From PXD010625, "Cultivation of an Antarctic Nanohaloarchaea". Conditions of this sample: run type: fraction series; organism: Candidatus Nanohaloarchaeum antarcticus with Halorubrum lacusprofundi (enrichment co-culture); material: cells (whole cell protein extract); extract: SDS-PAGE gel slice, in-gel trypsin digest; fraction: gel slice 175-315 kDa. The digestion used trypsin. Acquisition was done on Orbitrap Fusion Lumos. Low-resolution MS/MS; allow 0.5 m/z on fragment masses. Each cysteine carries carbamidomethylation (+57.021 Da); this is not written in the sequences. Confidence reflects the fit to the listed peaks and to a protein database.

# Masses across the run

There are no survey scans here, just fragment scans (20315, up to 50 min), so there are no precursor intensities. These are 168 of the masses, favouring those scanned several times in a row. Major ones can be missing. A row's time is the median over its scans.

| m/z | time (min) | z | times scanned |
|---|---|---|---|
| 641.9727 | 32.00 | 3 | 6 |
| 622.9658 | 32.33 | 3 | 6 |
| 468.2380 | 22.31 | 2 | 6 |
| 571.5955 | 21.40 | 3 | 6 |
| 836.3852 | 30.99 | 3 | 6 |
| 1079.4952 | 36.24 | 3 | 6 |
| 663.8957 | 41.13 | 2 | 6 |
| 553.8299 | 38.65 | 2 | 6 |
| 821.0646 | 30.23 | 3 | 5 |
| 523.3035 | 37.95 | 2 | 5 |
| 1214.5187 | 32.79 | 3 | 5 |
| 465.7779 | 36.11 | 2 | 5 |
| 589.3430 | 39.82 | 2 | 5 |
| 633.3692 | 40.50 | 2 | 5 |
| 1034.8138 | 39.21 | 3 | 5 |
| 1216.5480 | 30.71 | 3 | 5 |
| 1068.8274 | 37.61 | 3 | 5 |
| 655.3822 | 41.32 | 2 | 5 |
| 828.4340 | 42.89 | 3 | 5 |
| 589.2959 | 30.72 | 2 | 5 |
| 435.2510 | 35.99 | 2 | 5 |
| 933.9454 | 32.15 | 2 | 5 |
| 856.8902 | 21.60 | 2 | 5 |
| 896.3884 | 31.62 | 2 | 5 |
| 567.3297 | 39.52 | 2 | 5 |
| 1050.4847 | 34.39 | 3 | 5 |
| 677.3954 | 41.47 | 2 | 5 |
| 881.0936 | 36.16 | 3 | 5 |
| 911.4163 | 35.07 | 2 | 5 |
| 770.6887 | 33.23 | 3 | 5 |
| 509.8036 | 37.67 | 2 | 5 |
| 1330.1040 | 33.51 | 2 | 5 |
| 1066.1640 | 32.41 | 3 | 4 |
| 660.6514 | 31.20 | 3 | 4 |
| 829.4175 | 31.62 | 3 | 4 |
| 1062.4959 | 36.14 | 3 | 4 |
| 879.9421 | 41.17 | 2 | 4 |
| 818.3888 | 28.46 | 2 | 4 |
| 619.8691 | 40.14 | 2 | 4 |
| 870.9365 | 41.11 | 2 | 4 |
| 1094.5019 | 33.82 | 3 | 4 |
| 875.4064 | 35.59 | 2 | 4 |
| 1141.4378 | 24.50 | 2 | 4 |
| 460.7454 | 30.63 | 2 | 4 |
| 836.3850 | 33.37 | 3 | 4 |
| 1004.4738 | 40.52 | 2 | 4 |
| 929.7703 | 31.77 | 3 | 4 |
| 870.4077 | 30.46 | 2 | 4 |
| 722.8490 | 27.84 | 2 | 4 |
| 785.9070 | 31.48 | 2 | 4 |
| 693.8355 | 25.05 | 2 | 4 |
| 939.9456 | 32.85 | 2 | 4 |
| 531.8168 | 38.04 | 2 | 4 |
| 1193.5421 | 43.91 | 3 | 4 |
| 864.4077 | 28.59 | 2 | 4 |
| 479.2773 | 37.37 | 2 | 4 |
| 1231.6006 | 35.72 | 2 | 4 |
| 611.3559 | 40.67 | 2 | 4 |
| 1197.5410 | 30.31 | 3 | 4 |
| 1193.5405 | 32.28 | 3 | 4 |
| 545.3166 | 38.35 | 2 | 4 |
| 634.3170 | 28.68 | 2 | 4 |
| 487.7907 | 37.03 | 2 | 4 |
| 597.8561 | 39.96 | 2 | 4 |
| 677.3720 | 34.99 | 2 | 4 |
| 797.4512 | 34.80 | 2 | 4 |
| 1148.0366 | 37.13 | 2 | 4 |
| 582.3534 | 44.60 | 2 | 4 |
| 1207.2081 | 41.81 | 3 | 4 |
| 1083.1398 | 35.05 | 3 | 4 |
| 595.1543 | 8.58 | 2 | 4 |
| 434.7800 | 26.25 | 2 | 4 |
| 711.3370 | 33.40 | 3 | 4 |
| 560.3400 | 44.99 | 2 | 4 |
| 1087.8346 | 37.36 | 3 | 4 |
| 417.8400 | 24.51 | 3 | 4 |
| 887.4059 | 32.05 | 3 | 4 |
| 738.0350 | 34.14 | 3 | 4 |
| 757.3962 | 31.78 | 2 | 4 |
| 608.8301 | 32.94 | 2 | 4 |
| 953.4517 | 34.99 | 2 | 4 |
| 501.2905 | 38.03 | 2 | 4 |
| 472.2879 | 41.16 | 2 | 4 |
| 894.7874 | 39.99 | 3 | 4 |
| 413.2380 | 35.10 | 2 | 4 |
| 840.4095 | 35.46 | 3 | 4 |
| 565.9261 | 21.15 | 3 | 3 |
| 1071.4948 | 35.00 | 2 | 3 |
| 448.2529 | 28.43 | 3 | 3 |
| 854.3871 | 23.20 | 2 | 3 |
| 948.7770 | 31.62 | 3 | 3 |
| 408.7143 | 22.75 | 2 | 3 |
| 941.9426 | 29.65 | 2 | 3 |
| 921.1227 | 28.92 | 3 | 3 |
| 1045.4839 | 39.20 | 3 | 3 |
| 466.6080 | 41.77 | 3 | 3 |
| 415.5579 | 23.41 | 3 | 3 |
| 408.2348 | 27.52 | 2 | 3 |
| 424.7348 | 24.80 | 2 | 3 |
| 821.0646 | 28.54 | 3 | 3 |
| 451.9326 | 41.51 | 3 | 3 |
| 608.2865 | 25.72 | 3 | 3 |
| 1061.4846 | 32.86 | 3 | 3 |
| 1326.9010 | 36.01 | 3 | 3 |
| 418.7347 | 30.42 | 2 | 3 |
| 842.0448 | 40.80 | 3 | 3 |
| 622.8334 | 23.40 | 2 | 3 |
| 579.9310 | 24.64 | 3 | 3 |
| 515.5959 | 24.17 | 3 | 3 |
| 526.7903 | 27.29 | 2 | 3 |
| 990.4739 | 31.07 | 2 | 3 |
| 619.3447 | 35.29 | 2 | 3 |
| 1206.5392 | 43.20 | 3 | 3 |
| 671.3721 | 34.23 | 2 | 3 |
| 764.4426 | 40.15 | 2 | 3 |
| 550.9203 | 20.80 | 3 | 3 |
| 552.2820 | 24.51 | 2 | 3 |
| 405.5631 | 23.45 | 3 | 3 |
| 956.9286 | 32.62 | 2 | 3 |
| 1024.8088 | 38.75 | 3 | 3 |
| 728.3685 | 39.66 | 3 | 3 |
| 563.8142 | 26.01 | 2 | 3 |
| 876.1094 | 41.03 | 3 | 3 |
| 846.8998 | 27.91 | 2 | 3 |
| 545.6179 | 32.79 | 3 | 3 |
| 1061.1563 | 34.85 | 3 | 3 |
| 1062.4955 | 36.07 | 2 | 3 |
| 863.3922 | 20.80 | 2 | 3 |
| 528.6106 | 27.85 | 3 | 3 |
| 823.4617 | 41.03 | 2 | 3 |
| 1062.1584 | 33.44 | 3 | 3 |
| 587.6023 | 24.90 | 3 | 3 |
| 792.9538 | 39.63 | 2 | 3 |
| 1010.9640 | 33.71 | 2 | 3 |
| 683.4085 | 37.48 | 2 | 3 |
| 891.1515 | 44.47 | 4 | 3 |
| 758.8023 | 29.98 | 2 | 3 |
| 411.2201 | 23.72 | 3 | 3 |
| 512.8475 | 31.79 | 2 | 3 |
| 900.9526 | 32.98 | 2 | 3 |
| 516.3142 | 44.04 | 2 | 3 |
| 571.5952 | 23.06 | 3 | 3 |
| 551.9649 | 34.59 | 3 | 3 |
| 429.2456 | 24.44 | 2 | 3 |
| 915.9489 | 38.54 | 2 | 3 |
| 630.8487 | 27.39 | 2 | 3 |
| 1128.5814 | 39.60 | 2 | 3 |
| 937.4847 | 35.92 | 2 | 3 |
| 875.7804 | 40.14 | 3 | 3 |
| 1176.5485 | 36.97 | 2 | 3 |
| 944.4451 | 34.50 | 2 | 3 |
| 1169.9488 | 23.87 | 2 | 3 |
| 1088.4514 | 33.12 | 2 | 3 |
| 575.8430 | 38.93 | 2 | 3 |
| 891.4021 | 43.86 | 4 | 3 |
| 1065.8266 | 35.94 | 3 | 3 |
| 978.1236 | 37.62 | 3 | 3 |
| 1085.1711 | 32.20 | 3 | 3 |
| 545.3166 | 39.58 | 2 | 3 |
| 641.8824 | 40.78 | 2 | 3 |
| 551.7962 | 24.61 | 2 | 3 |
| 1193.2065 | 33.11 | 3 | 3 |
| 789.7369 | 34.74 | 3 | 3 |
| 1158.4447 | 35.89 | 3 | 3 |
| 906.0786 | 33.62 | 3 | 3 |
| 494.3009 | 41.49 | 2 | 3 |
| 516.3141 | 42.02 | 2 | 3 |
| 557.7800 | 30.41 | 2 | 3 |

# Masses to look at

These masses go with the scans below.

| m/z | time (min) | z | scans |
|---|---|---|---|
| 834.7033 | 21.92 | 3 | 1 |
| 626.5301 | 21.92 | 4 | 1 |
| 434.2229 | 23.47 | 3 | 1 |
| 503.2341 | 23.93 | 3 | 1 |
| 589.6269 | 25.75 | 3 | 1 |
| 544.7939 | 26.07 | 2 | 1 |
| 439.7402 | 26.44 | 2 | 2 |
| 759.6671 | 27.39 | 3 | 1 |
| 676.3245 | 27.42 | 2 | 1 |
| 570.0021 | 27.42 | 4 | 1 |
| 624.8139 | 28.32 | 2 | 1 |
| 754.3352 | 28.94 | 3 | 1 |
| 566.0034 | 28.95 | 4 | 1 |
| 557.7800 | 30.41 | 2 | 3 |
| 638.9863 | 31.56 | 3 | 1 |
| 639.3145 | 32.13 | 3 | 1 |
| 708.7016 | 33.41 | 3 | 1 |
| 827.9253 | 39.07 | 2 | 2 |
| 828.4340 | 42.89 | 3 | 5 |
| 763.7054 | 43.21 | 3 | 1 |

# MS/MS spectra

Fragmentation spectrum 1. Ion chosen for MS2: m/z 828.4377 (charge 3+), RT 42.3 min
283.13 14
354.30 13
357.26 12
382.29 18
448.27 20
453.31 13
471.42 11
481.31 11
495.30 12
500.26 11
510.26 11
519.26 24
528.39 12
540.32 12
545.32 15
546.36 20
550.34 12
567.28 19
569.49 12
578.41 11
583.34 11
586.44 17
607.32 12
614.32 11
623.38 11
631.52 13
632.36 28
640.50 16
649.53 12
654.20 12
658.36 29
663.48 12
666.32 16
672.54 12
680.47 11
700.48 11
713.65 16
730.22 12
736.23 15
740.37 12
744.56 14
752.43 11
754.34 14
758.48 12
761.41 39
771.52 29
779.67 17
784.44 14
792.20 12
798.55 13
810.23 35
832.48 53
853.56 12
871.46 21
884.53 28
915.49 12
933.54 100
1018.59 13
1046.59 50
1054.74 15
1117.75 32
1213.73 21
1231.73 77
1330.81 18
Marked peaks: none
Interpretation: none found

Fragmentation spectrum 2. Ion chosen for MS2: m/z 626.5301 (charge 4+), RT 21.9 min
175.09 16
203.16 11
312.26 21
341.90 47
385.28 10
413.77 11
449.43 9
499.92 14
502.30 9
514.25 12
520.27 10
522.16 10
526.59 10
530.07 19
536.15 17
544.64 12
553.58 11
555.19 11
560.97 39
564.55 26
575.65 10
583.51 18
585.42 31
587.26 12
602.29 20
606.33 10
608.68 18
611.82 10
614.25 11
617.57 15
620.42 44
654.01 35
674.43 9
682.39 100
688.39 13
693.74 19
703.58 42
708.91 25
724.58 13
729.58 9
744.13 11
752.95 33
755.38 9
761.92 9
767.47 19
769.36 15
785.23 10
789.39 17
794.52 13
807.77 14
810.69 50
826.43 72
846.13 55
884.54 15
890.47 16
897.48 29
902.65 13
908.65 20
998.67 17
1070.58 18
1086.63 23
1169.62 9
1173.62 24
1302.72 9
Marked peaks: y(1) +R (175.09); y(2) +H (312.26); y(4) +SD (514.25); y(5) +A (585.42); y(6) +P (682.39); y(6)²⁺ (341.90); y(7) +S (769.36); y(7)²⁺ (385.28); y(8) +G (826.43); y(8)²⁺ (413.77); y(9) +A (897.48); y(9)²⁺ (449.43); y(10) +T (998.67); y(11)²⁺ +E (564.55); y(14)²⁺ +SSD (708.91); y(21)³⁺ (724.58); b(2) +TT (203.16); b(8) (890.47); b(11) +PVS (1173.62); b(11)²⁺ (587.26); b(13)²⁺ +SD (688.39); b(14)²⁺ +E (752.95); b(14)-H2O²⁺ (744.13); b(15)-H2O²⁺ (794.52)
Interpretation: TTEDAERSPVSSDETAGSPASDHR as its M+1 isotope (high, 99%)

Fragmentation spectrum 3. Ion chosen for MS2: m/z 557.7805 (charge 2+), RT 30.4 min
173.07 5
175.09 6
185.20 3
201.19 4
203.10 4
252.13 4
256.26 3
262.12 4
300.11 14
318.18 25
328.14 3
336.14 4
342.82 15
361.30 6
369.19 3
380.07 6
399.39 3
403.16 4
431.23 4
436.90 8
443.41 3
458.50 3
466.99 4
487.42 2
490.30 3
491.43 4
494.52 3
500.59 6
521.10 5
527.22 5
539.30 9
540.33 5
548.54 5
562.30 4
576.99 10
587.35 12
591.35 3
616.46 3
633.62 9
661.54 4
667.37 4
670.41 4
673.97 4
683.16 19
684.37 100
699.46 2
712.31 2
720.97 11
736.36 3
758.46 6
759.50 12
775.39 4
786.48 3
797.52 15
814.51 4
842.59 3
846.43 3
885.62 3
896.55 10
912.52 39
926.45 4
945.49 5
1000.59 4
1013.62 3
Marked peaks: y(2) +WR (361.30); y(3) +E (490.30); y(4) +P (587.35); y(5) +P (684.37); y(5)²⁺ (342.82); y(6) +L (797.52); y(7) +D (912.52); y(8) +T (1013.62); b(2) +TT (203.10); b(3) +D (318.18); b(4) +L (431.23); y(5)-NH3 (667.37); b(2)-H2O (185.20); b(3)-H2O (300.11); b(7)-H2O (736.36)
Interpretation: TTDLPPEWR (high, 99%)

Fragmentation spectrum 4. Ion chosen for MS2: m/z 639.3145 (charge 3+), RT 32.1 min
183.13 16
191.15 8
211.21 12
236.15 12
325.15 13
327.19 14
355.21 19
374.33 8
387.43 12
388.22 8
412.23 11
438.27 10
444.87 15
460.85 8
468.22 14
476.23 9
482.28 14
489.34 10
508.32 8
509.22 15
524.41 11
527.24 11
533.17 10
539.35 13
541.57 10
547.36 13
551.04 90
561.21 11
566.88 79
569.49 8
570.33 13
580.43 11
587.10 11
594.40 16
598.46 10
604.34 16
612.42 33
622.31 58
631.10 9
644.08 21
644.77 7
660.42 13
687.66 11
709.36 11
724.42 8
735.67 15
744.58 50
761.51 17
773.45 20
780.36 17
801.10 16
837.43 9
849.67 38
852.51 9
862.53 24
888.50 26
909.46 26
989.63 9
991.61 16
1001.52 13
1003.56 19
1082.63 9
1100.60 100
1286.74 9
Marked peaks: y(3) +KAR (374.33); y(4) +D (489.34); y(7) +GNL (773.45); y(7)²⁺ (387.43); y(8) +N(deam) (888.50); y(8)²⁺ (444.87); y(9) +D (1003.56); y(10) +P (1100.60); y(10)²⁺ (551.04); y(11) +W (1286.74); y(11)²⁺ (644.08); y(12)²⁺ +S (687.66); y(13)²⁺ +N (744.58); y(14)²⁺ +I (801.10); y(15)²⁺ +P (849.67); y(15)³⁺ (566.88); b(6)-H2O (612.42); b(16)-H2O²⁺ (862.53); a(2) (191.15)
Interpretation: FAPINSWPDN(deam)GNLDKAR (medium, 75%) / FAPLNSWPDN(deam)GNLDKAR (very low, 25%)
The I/L forms fit the peaks equally well.

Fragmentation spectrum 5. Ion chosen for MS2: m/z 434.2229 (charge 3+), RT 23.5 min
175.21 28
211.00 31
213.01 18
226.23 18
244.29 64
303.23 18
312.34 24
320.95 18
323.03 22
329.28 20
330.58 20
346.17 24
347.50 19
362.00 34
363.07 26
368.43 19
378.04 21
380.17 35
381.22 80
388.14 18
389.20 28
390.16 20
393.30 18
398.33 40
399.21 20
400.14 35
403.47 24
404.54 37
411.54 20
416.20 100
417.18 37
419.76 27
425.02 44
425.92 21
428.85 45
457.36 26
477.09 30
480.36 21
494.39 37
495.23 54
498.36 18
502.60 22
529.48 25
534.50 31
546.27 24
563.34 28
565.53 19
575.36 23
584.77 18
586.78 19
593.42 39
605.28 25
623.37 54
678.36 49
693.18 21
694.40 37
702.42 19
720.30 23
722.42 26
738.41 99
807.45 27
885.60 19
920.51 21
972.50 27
Marked peaks: y(2) +PK (244.29); y(3) +H (381.22); y(4) +I (494.39); y(5) +E (623.37); y(5)²⁺ (312.34); y(6) +D (738.41); y(7) +F (885.60); y(8) +S (972.50); y(10)²⁺ +AE (586.78); b(3) +KAE (329.28); b(4) +S (416.20); b(5) +F (563.34); b(6) +D (678.36); b(7) +E (807.45); b(7)²⁺ (404.54); b(8) +I (920.51); b(9)²⁺ +H (529.48); y(2)-H2O (226.23); b(4) M+1 (417.18)
Interpretation: KAESFDEIHPK (high, 99%)

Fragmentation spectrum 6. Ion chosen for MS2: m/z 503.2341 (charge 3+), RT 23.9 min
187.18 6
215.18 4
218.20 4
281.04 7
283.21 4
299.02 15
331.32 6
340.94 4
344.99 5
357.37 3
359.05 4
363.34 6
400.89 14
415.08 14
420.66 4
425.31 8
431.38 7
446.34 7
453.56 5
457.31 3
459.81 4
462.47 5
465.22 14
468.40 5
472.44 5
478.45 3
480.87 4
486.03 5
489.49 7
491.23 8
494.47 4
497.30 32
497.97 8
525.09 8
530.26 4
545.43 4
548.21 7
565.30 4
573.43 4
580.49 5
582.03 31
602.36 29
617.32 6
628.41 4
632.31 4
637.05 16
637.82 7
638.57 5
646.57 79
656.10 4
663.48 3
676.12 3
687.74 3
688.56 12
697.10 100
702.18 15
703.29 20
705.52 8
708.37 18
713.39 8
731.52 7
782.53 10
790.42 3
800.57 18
Marked peaks: y(3) +LAK (331.32); y(4) +D (446.34); y(5) +V (545.43); y(6) +G (602.36); y(7) +T (703.29); y(8) +P (800.57); y(8)²⁺ (400.89); y(11)²⁺ +SDC (582.03); b(5) (548.21); b(6) +C (708.37); y(8)-H2O (782.53); b(4)-H2O (415.08); b(12)-H2O²⁺ or y(12)-H2O²⁺ (637.05); p-H2O³⁺ (497.30)
Interpretation: GCKSDCPTGVDLAK (high, 99%)

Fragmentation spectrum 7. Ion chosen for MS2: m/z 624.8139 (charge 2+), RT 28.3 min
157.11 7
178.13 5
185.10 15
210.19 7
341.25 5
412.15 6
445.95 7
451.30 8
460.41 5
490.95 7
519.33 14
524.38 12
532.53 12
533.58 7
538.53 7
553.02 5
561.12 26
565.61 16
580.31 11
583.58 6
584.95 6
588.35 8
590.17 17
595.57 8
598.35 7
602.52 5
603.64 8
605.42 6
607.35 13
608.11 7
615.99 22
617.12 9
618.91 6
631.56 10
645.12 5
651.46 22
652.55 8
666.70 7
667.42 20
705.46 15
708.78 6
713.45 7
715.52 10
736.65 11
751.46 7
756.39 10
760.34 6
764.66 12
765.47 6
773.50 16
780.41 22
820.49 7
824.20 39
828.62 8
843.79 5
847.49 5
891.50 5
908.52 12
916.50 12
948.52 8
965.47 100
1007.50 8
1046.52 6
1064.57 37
Marked peaks: y(3) +FER (451.30); y(4) +E (580.31); y(6) +EA (780.41); y(7) +Q (908.52); y(8) +G (965.47); y(9) +V (1064.57); b(2) +AL (185.10); b(4) +VG (341.25); b(6) +QE (598.35); y(7)-NH3 (891.50); y(8)-NH3 (948.52); y(5) or b(7)-H2O (651.46); p-H2O²⁺ (615.99)
Interpretation: ALVGQEAEFER (high, 99%)

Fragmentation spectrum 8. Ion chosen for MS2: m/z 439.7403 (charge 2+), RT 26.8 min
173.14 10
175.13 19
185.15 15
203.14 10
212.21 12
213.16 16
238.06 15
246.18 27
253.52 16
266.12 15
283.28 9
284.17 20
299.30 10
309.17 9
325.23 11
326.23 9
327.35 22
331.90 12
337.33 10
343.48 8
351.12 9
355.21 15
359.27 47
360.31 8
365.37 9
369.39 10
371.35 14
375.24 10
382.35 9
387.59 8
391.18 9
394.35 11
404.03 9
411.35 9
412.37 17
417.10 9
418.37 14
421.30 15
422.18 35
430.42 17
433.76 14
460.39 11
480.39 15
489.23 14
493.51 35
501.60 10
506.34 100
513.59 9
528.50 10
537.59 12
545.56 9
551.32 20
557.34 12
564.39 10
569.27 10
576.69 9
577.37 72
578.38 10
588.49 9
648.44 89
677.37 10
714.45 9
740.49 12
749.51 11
Marked peaks: y(1) +R (175.13); y(2) +A (246.18); y(3) +I (359.27); y(4) +F (506.34); y(5) +A (577.37); y(6) +A (648.44); y(7) +T (749.51); b(2)-H2O (213.16); b(3)-H2O (284.17); b(4)-H2O (355.21); a(2) (203.14); y(3) M+1 (360.31); y(5) M+1 (578.38)
Interpretation: ETAAFIAR (high, 99%)

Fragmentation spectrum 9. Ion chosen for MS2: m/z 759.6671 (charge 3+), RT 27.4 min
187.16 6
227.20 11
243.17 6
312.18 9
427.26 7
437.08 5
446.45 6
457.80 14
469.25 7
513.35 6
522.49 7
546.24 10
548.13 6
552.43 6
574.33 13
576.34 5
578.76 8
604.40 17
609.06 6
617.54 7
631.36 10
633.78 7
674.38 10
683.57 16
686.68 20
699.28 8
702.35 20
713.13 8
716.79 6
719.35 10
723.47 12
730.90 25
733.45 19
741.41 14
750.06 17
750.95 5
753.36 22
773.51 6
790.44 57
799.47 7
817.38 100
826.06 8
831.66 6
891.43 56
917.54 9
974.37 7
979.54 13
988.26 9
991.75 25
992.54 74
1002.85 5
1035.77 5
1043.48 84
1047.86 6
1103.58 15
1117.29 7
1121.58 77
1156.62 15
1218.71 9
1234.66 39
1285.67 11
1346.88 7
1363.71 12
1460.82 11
Marked peaks: y(2) +HR (312.18); y(4) +YE (604.40); y(5) +E (733.45); y(6) +G (790.44); y(7) +T (891.43); y(7)²⁺ (446.45); y(8) +T (992.54); y(9) +E (1121.58); y(10) +L (1234.66); y(11) +E (1363.71); y(12) +P (1460.82); y(12)²⁺ (730.90); b(4) (427.26); b(5) +F (574.33); b(6) +G (631.36); b(7) +A (702.35); b(8) +D (817.38); b(9)²⁺ +P (457.80); b(10) +E (1043.48); b(10)²⁺ (522.49); b(11) +L (1156.62); b(11)²⁺ (578.76); b(12) +E (1285.67); y(9)-H2O (1103.58); y(10)-H2O²⁺ (609.06); b(8)-H2O (799.47); b(10)-H2O²⁺ (513.35); a(5) (546.24); a(7) (674.38)
Interpretation: HAM(ox)AFGADPELETTGEYEHR (high, 99%)

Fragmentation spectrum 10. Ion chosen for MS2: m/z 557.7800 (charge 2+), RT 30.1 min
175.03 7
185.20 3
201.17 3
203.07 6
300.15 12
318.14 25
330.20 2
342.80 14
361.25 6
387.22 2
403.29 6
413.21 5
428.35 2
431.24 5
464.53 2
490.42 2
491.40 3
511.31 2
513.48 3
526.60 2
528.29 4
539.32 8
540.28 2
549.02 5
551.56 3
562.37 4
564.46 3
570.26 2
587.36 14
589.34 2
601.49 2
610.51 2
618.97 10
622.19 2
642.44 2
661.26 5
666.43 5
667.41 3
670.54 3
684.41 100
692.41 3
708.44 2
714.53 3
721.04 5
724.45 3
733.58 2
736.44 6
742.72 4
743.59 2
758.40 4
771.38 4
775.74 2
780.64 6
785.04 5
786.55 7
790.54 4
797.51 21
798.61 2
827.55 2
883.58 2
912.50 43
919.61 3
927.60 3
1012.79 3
The same precursor as scan 3 and at about the same time. Shared peaks include that scan's b(4), y(2), y(3), y(4), y(5), y(5)²⁺, y(6) and y(7).
Marked peaks: y(2) +WR (361.25); y(3) +E (490.42); y(4) +P (587.36); y(5) +P (684.41); y(5)²⁺ (342.80); y(6) +L (797.51); y(7) +D (912.50); b(2) +TT (203.07); b(3) +D (318.14); b(4) +L (431.24); b(5) +P (528.29); y(4)-NH3 (570.26); y(5)-H2O (666.43); b(2)-H2O (185.20); b(3)-H2O (300.15); b(4)-H2O (413.21); b(7)-H2O (736.44); a(4) (403.29); y(6) M+1 (798.61)
Interpretation: TTDLPPEWR (high, 99%)

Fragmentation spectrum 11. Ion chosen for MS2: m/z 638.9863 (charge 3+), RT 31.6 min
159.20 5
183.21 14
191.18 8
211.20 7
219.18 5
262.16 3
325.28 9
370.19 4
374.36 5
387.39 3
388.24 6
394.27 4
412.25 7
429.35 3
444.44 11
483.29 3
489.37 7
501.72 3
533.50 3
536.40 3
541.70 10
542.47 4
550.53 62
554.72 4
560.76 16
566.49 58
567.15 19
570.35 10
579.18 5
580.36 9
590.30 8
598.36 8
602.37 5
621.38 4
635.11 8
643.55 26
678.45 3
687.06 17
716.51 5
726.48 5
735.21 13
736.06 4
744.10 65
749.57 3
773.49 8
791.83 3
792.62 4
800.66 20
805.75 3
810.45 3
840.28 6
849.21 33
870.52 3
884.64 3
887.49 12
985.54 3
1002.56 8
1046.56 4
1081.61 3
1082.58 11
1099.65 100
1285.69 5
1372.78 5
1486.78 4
Marked peaks: y(3) +KAR (374.36); y(4) +D (489.37); y(5) +L (602.37); y(6) +N (716.51); y(7) +G (773.49); y(7)²⁺ (387.39); y(8) +N (887.49); y(8)²⁺ (444.44); y(9) +D (1002.56); y(9)²⁺ (501.72); y(10) +P (1099.65); y(10)²⁺ (550.53); y(11) +W (1285.69); y(11)²⁺ (643.55); y(12) +S (1372.78); y(12)²⁺ (687.06); y(13) +N (1486.78); y(13)²⁺ (744.10); y(14)²⁺ +I (800.66); y(15)²⁺ +P (849.21); y(15)³⁺ (566.49); y(16)²⁺ +A (884.64); b(2) +FA (219.18); b(4) +PI (429.35); y(8)-NH3 (870.52); y(9)-NH3 (985.54); y(10)-H2O (1081.61); y(10)-NH3 (1082.58); a(2) (191.18); y(10)-H2O²⁺ or y(10)-NH3²⁺ (541.70); y(13)-H2O²⁺ or y(13)-NH3²⁺ (735.21); W immonium (159.20)
Interpretation: FAPINSWPDNGNLDKAR (fairly high, 85%) / FAPLNSWPDNGNLDKAR (very low, 10%)
The I/L forms fit the peaks equally well.

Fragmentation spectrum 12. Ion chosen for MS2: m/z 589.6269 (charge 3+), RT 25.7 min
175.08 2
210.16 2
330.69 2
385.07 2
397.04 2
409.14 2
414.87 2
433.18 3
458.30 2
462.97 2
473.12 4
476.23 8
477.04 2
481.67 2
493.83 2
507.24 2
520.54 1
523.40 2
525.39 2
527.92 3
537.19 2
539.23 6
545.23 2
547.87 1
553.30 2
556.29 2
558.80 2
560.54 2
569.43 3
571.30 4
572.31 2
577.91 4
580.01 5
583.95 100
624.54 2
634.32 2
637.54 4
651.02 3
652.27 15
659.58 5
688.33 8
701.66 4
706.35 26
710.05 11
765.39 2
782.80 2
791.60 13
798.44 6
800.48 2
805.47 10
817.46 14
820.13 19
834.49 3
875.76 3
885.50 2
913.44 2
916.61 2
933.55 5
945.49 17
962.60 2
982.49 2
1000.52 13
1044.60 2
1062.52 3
Marked peaks: y(4) (476.23); y(6) +DD (706.35); y(7) +V (805.47); y(8) +Q (933.55); y(9) +E (1062.52); y(11)²⁺ +RV (659.58); y(12)²⁺ +T (710.05); y(13)²⁺ +Y (791.60); y(14)²⁺ +G (820.13); b(7) (834.49); b(4)-NH3 (433.18); b(7)-NH3 (817.46); b(8)-NH3 (945.49); b(6)-NH3 or y(6)-H2O (688.33); p-H2O³⁺ (583.95); y(4) M+1 (477.04)
Interpretation: QGYTRVEQVDDSTLR (high, 99%)

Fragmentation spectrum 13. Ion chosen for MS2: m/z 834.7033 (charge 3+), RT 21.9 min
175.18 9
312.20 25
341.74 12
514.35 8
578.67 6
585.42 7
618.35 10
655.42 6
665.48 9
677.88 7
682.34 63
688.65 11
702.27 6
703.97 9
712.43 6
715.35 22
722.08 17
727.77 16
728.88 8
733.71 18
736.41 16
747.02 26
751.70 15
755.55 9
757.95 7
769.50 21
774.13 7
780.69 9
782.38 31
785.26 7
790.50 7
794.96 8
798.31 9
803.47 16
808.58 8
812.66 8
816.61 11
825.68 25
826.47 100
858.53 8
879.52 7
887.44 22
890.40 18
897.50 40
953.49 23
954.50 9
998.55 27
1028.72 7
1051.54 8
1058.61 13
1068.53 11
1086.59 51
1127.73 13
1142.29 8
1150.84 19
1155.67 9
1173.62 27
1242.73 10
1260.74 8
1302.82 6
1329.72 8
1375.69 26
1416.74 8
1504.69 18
Marked peaks: y(1) +R (175.18); y(2) +H (312.20); y(4) +SD (514.35); y(5) +A (585.42); y(6) +P (682.34); y(6)²⁺ (341.74); y(7) +S (769.50); y(8) +G (826.47); y(9) +A (897.50); y(10) +T (998.55); y(11) +E (1127.73); y(13) +SD (1329.72); y(13)²⁺ (665.48); y(14) +S (1416.74); y(20)²⁺ (1028.72); y(22)²⁺ +ED (1150.84); b(8) (890.40); b(10) +PV (1086.59); b(11) +S (1173.62); b(12) +S (1260.74); b(13) +D (1375.69); b(13)²⁺ (688.65); b(14) +E (1504.69); y(9)-H2O (879.52); b(10)-H2O (1068.53); b(17)-H2O²⁺ (858.53); a(10) (1058.61); b(7) or b(15)²⁺ (803.47); b(23)-H2O²⁺ or b(11)-H2O (1155.67); y(12) or b(12)-H2O (1242.73)
Interpretation: TTEDAERSPVSSDETAGSPASDHR (high, 99%)

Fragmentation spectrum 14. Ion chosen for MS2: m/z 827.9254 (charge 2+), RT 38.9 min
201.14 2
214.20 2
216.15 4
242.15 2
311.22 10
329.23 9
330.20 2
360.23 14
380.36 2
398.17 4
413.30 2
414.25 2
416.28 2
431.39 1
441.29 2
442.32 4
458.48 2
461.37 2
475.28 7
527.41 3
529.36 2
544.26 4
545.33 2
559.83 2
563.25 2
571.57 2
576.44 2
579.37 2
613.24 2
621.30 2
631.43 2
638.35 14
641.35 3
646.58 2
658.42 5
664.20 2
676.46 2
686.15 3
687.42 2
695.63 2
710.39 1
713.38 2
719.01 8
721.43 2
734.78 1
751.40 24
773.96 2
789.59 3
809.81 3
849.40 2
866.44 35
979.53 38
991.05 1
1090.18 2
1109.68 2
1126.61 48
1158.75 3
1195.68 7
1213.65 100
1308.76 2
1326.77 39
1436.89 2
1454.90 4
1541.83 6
Marked peaks: y(3) +QGR (360.23); y(4) +D (475.28); y(5) +Y (638.35); y(6) +L (751.40); y(7) +D (866.44); y(8) +L (979.53); y(9) +F (1126.61); y(10) +S (1213.65); y(11) +L (1326.77); y(12) +Q (1454.90); y(13) +S (1541.83); b(2) +IS (201.14); b(3) +Q (329.23); b(4) +L (442.32); b(5) +S (529.36); b(6) +F (676.46); b(7) +L (789.59); y(2)-H2O (214.20); y(10)-H2O (1195.68); y(11)-H2O (1308.76); y(12)-H2O (1436.89); y(12)-H2O²⁺ (719.01); b(3)-H2O (311.22); b(6)-H2O (658.42)
Interpretation: ISQLSFLDLYDQGR (high, 99%)

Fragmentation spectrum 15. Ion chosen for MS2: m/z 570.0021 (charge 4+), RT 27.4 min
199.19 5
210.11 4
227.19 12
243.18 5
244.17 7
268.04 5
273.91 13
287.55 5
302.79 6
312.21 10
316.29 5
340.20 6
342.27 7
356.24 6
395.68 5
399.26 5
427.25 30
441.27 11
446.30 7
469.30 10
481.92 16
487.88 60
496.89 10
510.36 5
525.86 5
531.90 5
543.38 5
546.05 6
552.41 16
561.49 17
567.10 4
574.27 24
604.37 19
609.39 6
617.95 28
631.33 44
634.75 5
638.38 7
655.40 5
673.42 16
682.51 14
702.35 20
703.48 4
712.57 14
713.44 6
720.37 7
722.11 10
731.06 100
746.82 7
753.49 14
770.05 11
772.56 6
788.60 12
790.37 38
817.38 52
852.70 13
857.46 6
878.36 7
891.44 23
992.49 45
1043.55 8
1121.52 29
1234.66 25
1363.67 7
The same neutral mass as scan 9, in a different charge state and at about the same time. The peaks in common include scan 9's y(6), y(7), y(7)²⁺, y(8), y(9), y(10), y(11) and y(12)²⁺.
Marked peaks: y(2) +HR (312.21); y(3) +E (441.27); y(4) +Y (604.37); y(4)²⁺ (302.79); y(6) +GE (790.37); y(6)²⁺ (395.68); y(7) +T (891.44); y(7)²⁺ (446.30); y(8) +T (992.49); y(8)²⁺ (496.89); y(9) +E (1121.52); y(9)²⁺ (561.49); y(10) +L (1234.66); y(11) +E (1363.67); y(11)²⁺ (682.51); y(12)²⁺ +P (731.06); y(12)³⁺ (487.88); y(13)²⁺ +D (788.60); y(15)²⁺ +GA (852.70); b(3) +HAM(ox) (356.24); b(4) +A (427.25); b(5) +F (574.27); b(6) +G (631.33); b(6)²⁺ (316.29); b(7) +A (702.35); b(8) +D (817.38); b(10) +PE (1043.55); y(11)-H2O²⁺ (673.42); y(12)-H2O²⁺ (722.11); a(4) (399.26); y(10)²⁺ or y(16)³⁺ (617.95); b(7) M+1 (703.48)
Interpretation: HAM(ox)AFGADPELETTGEYEHR (high, 99%)

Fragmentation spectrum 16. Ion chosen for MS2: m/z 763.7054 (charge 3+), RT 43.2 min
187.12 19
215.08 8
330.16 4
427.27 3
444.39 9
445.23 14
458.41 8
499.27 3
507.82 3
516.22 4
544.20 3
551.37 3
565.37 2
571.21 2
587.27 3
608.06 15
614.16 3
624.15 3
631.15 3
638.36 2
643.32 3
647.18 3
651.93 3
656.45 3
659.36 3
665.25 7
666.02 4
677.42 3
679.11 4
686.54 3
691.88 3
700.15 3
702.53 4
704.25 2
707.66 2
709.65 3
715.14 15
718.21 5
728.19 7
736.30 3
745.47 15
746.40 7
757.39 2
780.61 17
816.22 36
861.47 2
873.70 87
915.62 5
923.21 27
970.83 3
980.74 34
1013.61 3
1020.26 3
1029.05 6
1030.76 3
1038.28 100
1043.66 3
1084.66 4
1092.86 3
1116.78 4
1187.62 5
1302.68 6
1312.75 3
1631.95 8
Marked peaks: y(4) (444.39); y(8) (915.62); y(8)²⁺ (458.41); y(9) +D (1030.76); y(10)²⁺ +A (551.37); y(11)²⁺ +I (608.06); y(13)²⁺ +VD (715.14); y(14)²⁺ +M (780.61); y(15)²⁺ +A (816.22); y(16)²⁺ +D (873.70); y(17)²⁺ +V (923.21); y(18)²⁺ +D (980.74); y(19)²⁺ +D (1038.28); b(2) +DV (215.08); b(3) +D (330.16); b(4) +D (445.23); b(5) +V (544.20); b(6) +D (659.36); b(8) +AM (861.47); y(9)-NH3 (1013.61); y(10)-NH3 (1084.66); y(12)-NH3 (1312.75); y(12)-H2O²⁺ (656.45); y(19)-H2O²⁺ (1029.05); a(2) or y(3)²⁺ (187.12)
Interpretation: DVDDVDAMVDIADRVTDAVVR (high, 99%)

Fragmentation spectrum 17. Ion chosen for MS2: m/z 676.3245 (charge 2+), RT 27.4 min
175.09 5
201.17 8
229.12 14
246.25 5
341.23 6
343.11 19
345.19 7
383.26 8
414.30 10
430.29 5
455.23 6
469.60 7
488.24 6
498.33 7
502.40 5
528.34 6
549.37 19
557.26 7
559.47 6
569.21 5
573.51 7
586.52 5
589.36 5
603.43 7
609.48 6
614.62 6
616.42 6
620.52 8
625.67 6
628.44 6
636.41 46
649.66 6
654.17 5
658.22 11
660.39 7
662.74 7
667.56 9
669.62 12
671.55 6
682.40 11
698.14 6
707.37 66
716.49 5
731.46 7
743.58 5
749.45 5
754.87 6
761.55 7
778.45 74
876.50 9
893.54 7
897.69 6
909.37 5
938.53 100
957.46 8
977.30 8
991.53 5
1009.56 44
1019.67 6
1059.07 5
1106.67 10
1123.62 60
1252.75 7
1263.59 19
Marked peaks: y(1) +R (175.09); y(3) +AV (345.19); y(5) +GF (549.37); y(6) +S (636.41); y(7) +A (707.37); y(8) +A (778.45); y(9) +C (938.53); y(10) +A (1009.56); y(11) +N (1123.62); y(12) +E (1252.75); b(2) +VE (229.12); b(3) +N (343.11); b(4) +A (414.30); b(7) +CAA (716.49); y(10)-H2O (991.53); y(11)-NH3 (1106.67); b(5)-NH3 (557.26); a(2) (201.17); p-H2O²⁺ (667.56)
Interpretation: VENACAASGFAVR (high, 99%)

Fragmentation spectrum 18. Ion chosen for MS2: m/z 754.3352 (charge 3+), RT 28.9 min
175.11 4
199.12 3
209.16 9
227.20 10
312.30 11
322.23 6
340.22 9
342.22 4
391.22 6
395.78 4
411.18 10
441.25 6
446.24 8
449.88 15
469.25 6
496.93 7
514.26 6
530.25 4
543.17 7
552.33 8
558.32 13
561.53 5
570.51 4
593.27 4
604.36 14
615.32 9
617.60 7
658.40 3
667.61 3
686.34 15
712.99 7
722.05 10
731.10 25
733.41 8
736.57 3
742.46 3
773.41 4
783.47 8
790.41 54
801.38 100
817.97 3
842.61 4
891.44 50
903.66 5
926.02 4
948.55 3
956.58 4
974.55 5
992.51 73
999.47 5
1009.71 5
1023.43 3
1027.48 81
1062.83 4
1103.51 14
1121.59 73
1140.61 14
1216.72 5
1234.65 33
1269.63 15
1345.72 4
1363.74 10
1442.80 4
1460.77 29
Against scan 15, this peptide measures about 16.00 Da lighter. The peaks in common include that scan's y(7), y(7)²⁺, y(8), y(8)²⁺, y(9), y(10), y(11) and y(12)²⁺. Moved by the same mass: that scan's b(3) to 340.22, b(4) to 411.18, b(5) to 558.32, b(6) to 615.32, b(7) to 686.34.
Marked peaks: y(1) +R (175.11); y(2) +H (312.30); y(3) +E (441.25); y(4) +Y (604.36); y(5) +E (733.41); y(6) +G (790.41); y(6)²⁺ (395.78); y(7) +T (891.44); y(7)²⁺ (446.24); y(8) +T (992.51); y(8)²⁺ (496.93); y(9) +E (1121.59); y(10) +L (1234.65); y(11) +E (1363.74); y(12) +P (1460.77); y(12)²⁺ (731.10); y(16)²⁺ (926.02); y(19)²⁺ +AMA (1062.83); b(2) +HA (209.16); b(3) +M (340.22); b(4) +A (411.18); b(5) +F (558.32); b(6) +G (615.32); b(7) +A (686.34); b(8) +D (801.38); b(9)²⁺ +P (449.88); b(10)²⁺ +E (514.26); b(11) +L (1140.61); b(12) +E (1269.63); b(14)²⁺ +TT (736.57); y(8)-H2O (974.55); y(9)-H2O (1103.51); y(10)-H2O (1216.72); y(11)-H2O (1345.72); y(12)-H2O (1442.80); y(12)-H2O²⁺ (722.05); b(3)-H2O (322.23); b(8)-H2O (783.47); a(7) (658.40)
Interpretation: HAMAFGADPELETTGEYEHR (high, 99%)

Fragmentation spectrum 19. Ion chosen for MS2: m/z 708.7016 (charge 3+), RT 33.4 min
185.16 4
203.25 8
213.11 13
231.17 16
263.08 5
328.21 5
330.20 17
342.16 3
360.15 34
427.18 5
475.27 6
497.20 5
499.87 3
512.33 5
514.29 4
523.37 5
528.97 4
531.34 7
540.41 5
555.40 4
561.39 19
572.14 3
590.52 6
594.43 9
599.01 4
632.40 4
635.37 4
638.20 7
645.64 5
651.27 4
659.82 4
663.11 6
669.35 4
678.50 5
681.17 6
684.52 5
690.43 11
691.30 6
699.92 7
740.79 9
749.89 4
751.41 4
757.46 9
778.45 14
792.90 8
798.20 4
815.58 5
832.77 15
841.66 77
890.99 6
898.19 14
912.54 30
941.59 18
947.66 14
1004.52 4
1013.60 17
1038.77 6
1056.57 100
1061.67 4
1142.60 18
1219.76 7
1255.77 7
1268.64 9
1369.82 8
Marked peaks: y(4) (531.34); y(5) +F (678.50); y(6) +H (815.58); y(7) +P (912.54); y(8) +T (1013.60); y(9) +E (1142.60); y(10) +L (1255.77); y(11) +N (1369.82); y(13)²⁺ +SQ (792.90); y(14)²⁺ +P (841.66); y(14)³⁺ (561.39); y(15)²⁺ +I (898.19); y(16)²⁺ +V (947.66); b(2) +VM (231.17); b(3) +V (330.20); b(5) +IP (540.41); y(4)-NH3 (514.29); b(2)-H2O (213.11); a(2) (203.25)
Interpretation: VMVIPSQNLETPHFEVQR (high, 99%)

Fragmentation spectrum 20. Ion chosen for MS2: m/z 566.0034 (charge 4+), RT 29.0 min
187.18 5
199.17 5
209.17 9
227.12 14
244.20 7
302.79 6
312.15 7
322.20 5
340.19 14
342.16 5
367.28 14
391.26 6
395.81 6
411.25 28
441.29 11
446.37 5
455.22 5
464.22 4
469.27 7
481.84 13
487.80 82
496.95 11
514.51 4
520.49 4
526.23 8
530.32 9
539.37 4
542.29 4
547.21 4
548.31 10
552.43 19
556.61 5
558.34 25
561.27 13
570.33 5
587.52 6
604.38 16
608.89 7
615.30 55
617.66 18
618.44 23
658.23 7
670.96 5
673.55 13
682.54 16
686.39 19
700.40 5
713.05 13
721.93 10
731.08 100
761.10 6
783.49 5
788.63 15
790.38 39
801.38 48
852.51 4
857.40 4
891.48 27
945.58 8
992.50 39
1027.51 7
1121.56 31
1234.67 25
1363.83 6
The same neutral mass as scan 18, at another charge and at about the same time. The peaks in common include that scan's y(7), y(7)²⁺, y(8), y(8)²⁺, y(9), y(10), y(11) and y(12)²⁺.
Marked peaks: y(3) +EHR (441.29); y(4) +Y (604.38); y(4)²⁺ (302.79); y(5)²⁺ +E (367.28); y(6) +G (790.38); y(6)²⁺ (395.81); y(7) +T (891.48); y(7)²⁺ (446.37); y(8) +T (992.50); y(8)²⁺ (496.95); y(9) +E (1121.56); y(9)²⁺ (561.27); y(10) +L (1234.67); y(11) +E (1363.83); y(11)²⁺ (682.54); y(12)²⁺ +P (731.08); y(12)³⁺ (487.80); y(13)²⁺ +D (788.63); y(13)³⁺ (526.23); y(15)²⁺ +GA (852.51); b(2) +HA (209.17); b(3) +M (340.19); b(4) +A (411.25); b(5) +F (558.34); b(6) +G (615.30); b(7) +A (686.39); b(8) +D (801.38); b(10) +PE (1027.51); b(10)²⁺ (514.51); y(10)-H2O²⁺ (608.89); y(11)-H2O²⁺ (673.55); y(12)-H2O²⁺ (721.93); b(3)-H2O (322.20); b(8)-H2O (783.49); a(5) (530.32); y(10)²⁺ or y(16)³⁺ (617.66)
Interpretation: HAMAFGADPELETTGEYEHR (high, 99%)

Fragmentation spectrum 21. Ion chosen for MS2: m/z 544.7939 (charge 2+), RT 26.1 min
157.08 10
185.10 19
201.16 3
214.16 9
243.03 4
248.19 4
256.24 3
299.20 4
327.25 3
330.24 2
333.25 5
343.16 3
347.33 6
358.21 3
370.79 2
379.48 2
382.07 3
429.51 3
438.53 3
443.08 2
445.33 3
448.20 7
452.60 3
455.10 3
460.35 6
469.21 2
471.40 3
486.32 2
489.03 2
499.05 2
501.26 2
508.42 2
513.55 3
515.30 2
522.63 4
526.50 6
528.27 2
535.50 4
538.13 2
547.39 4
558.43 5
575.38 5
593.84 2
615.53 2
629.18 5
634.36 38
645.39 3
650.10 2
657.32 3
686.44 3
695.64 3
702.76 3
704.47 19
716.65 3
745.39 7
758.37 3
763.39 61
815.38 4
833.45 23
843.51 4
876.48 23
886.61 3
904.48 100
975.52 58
Marked peaks: y(2) +TK (248.19); y(3) +V (347.33); y(4) +I (460.35); y(5) +D (575.38); y(6) +E (704.47); y(7) +E (833.45); y(8) +A (904.48); y(9) +A (975.52); b(2) +IA (185.10); b(3) +A (256.24); y(3)-NH3 (330.24); y(5)-NH3 (558.43); y(6)-H2O (686.44); y(7)-H2O (815.38); a(2) (157.08); a(5) (486.32)
Interpretation: IAAEEDIVTK (high, 99%)

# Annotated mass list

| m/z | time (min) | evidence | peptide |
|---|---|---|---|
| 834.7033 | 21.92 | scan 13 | TTEDAERSPVSSDETAGSPASDHR |
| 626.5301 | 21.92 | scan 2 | TTEDAERSPVSSDETAGSPASDHR as its M+1 isotope |
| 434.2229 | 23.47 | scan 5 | KAESFDEIHPK |
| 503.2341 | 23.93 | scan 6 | GCKSDCPTGVDLAK |
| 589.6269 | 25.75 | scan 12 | QGYTRVEQVDDSTLR |
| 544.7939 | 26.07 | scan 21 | IAAEEDIVTK |
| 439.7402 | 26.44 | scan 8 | ETAAFIAR |
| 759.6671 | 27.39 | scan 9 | HAM(ox)AFGADPELETTGEYEHR |
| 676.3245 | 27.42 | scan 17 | VENACAASGFAVR |
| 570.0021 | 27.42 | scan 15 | HAM(ox)AFGADPELETTGEYEHR |
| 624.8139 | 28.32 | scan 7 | ALVGQEAEFER |
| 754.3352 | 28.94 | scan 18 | HAMAFGADPELETTGEYEHR |
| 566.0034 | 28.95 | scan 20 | HAMAFGADPELETTGEYEHR |
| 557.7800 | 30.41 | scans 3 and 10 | TTDLPPEWR |
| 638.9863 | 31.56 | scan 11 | FAPINSWPDNGNLDKAR |
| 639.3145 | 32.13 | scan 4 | FAPINSWPDN(deam)GNLDKAR (I or L uncertain) |
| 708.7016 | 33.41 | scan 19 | VMVIPSQNLETPHFEVQR |
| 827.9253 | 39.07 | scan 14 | ISQLSFLDLYDQGR |
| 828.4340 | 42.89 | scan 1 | unlabelled |
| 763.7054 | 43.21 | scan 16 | DVDDVDAMVDIADRVTDAVVR |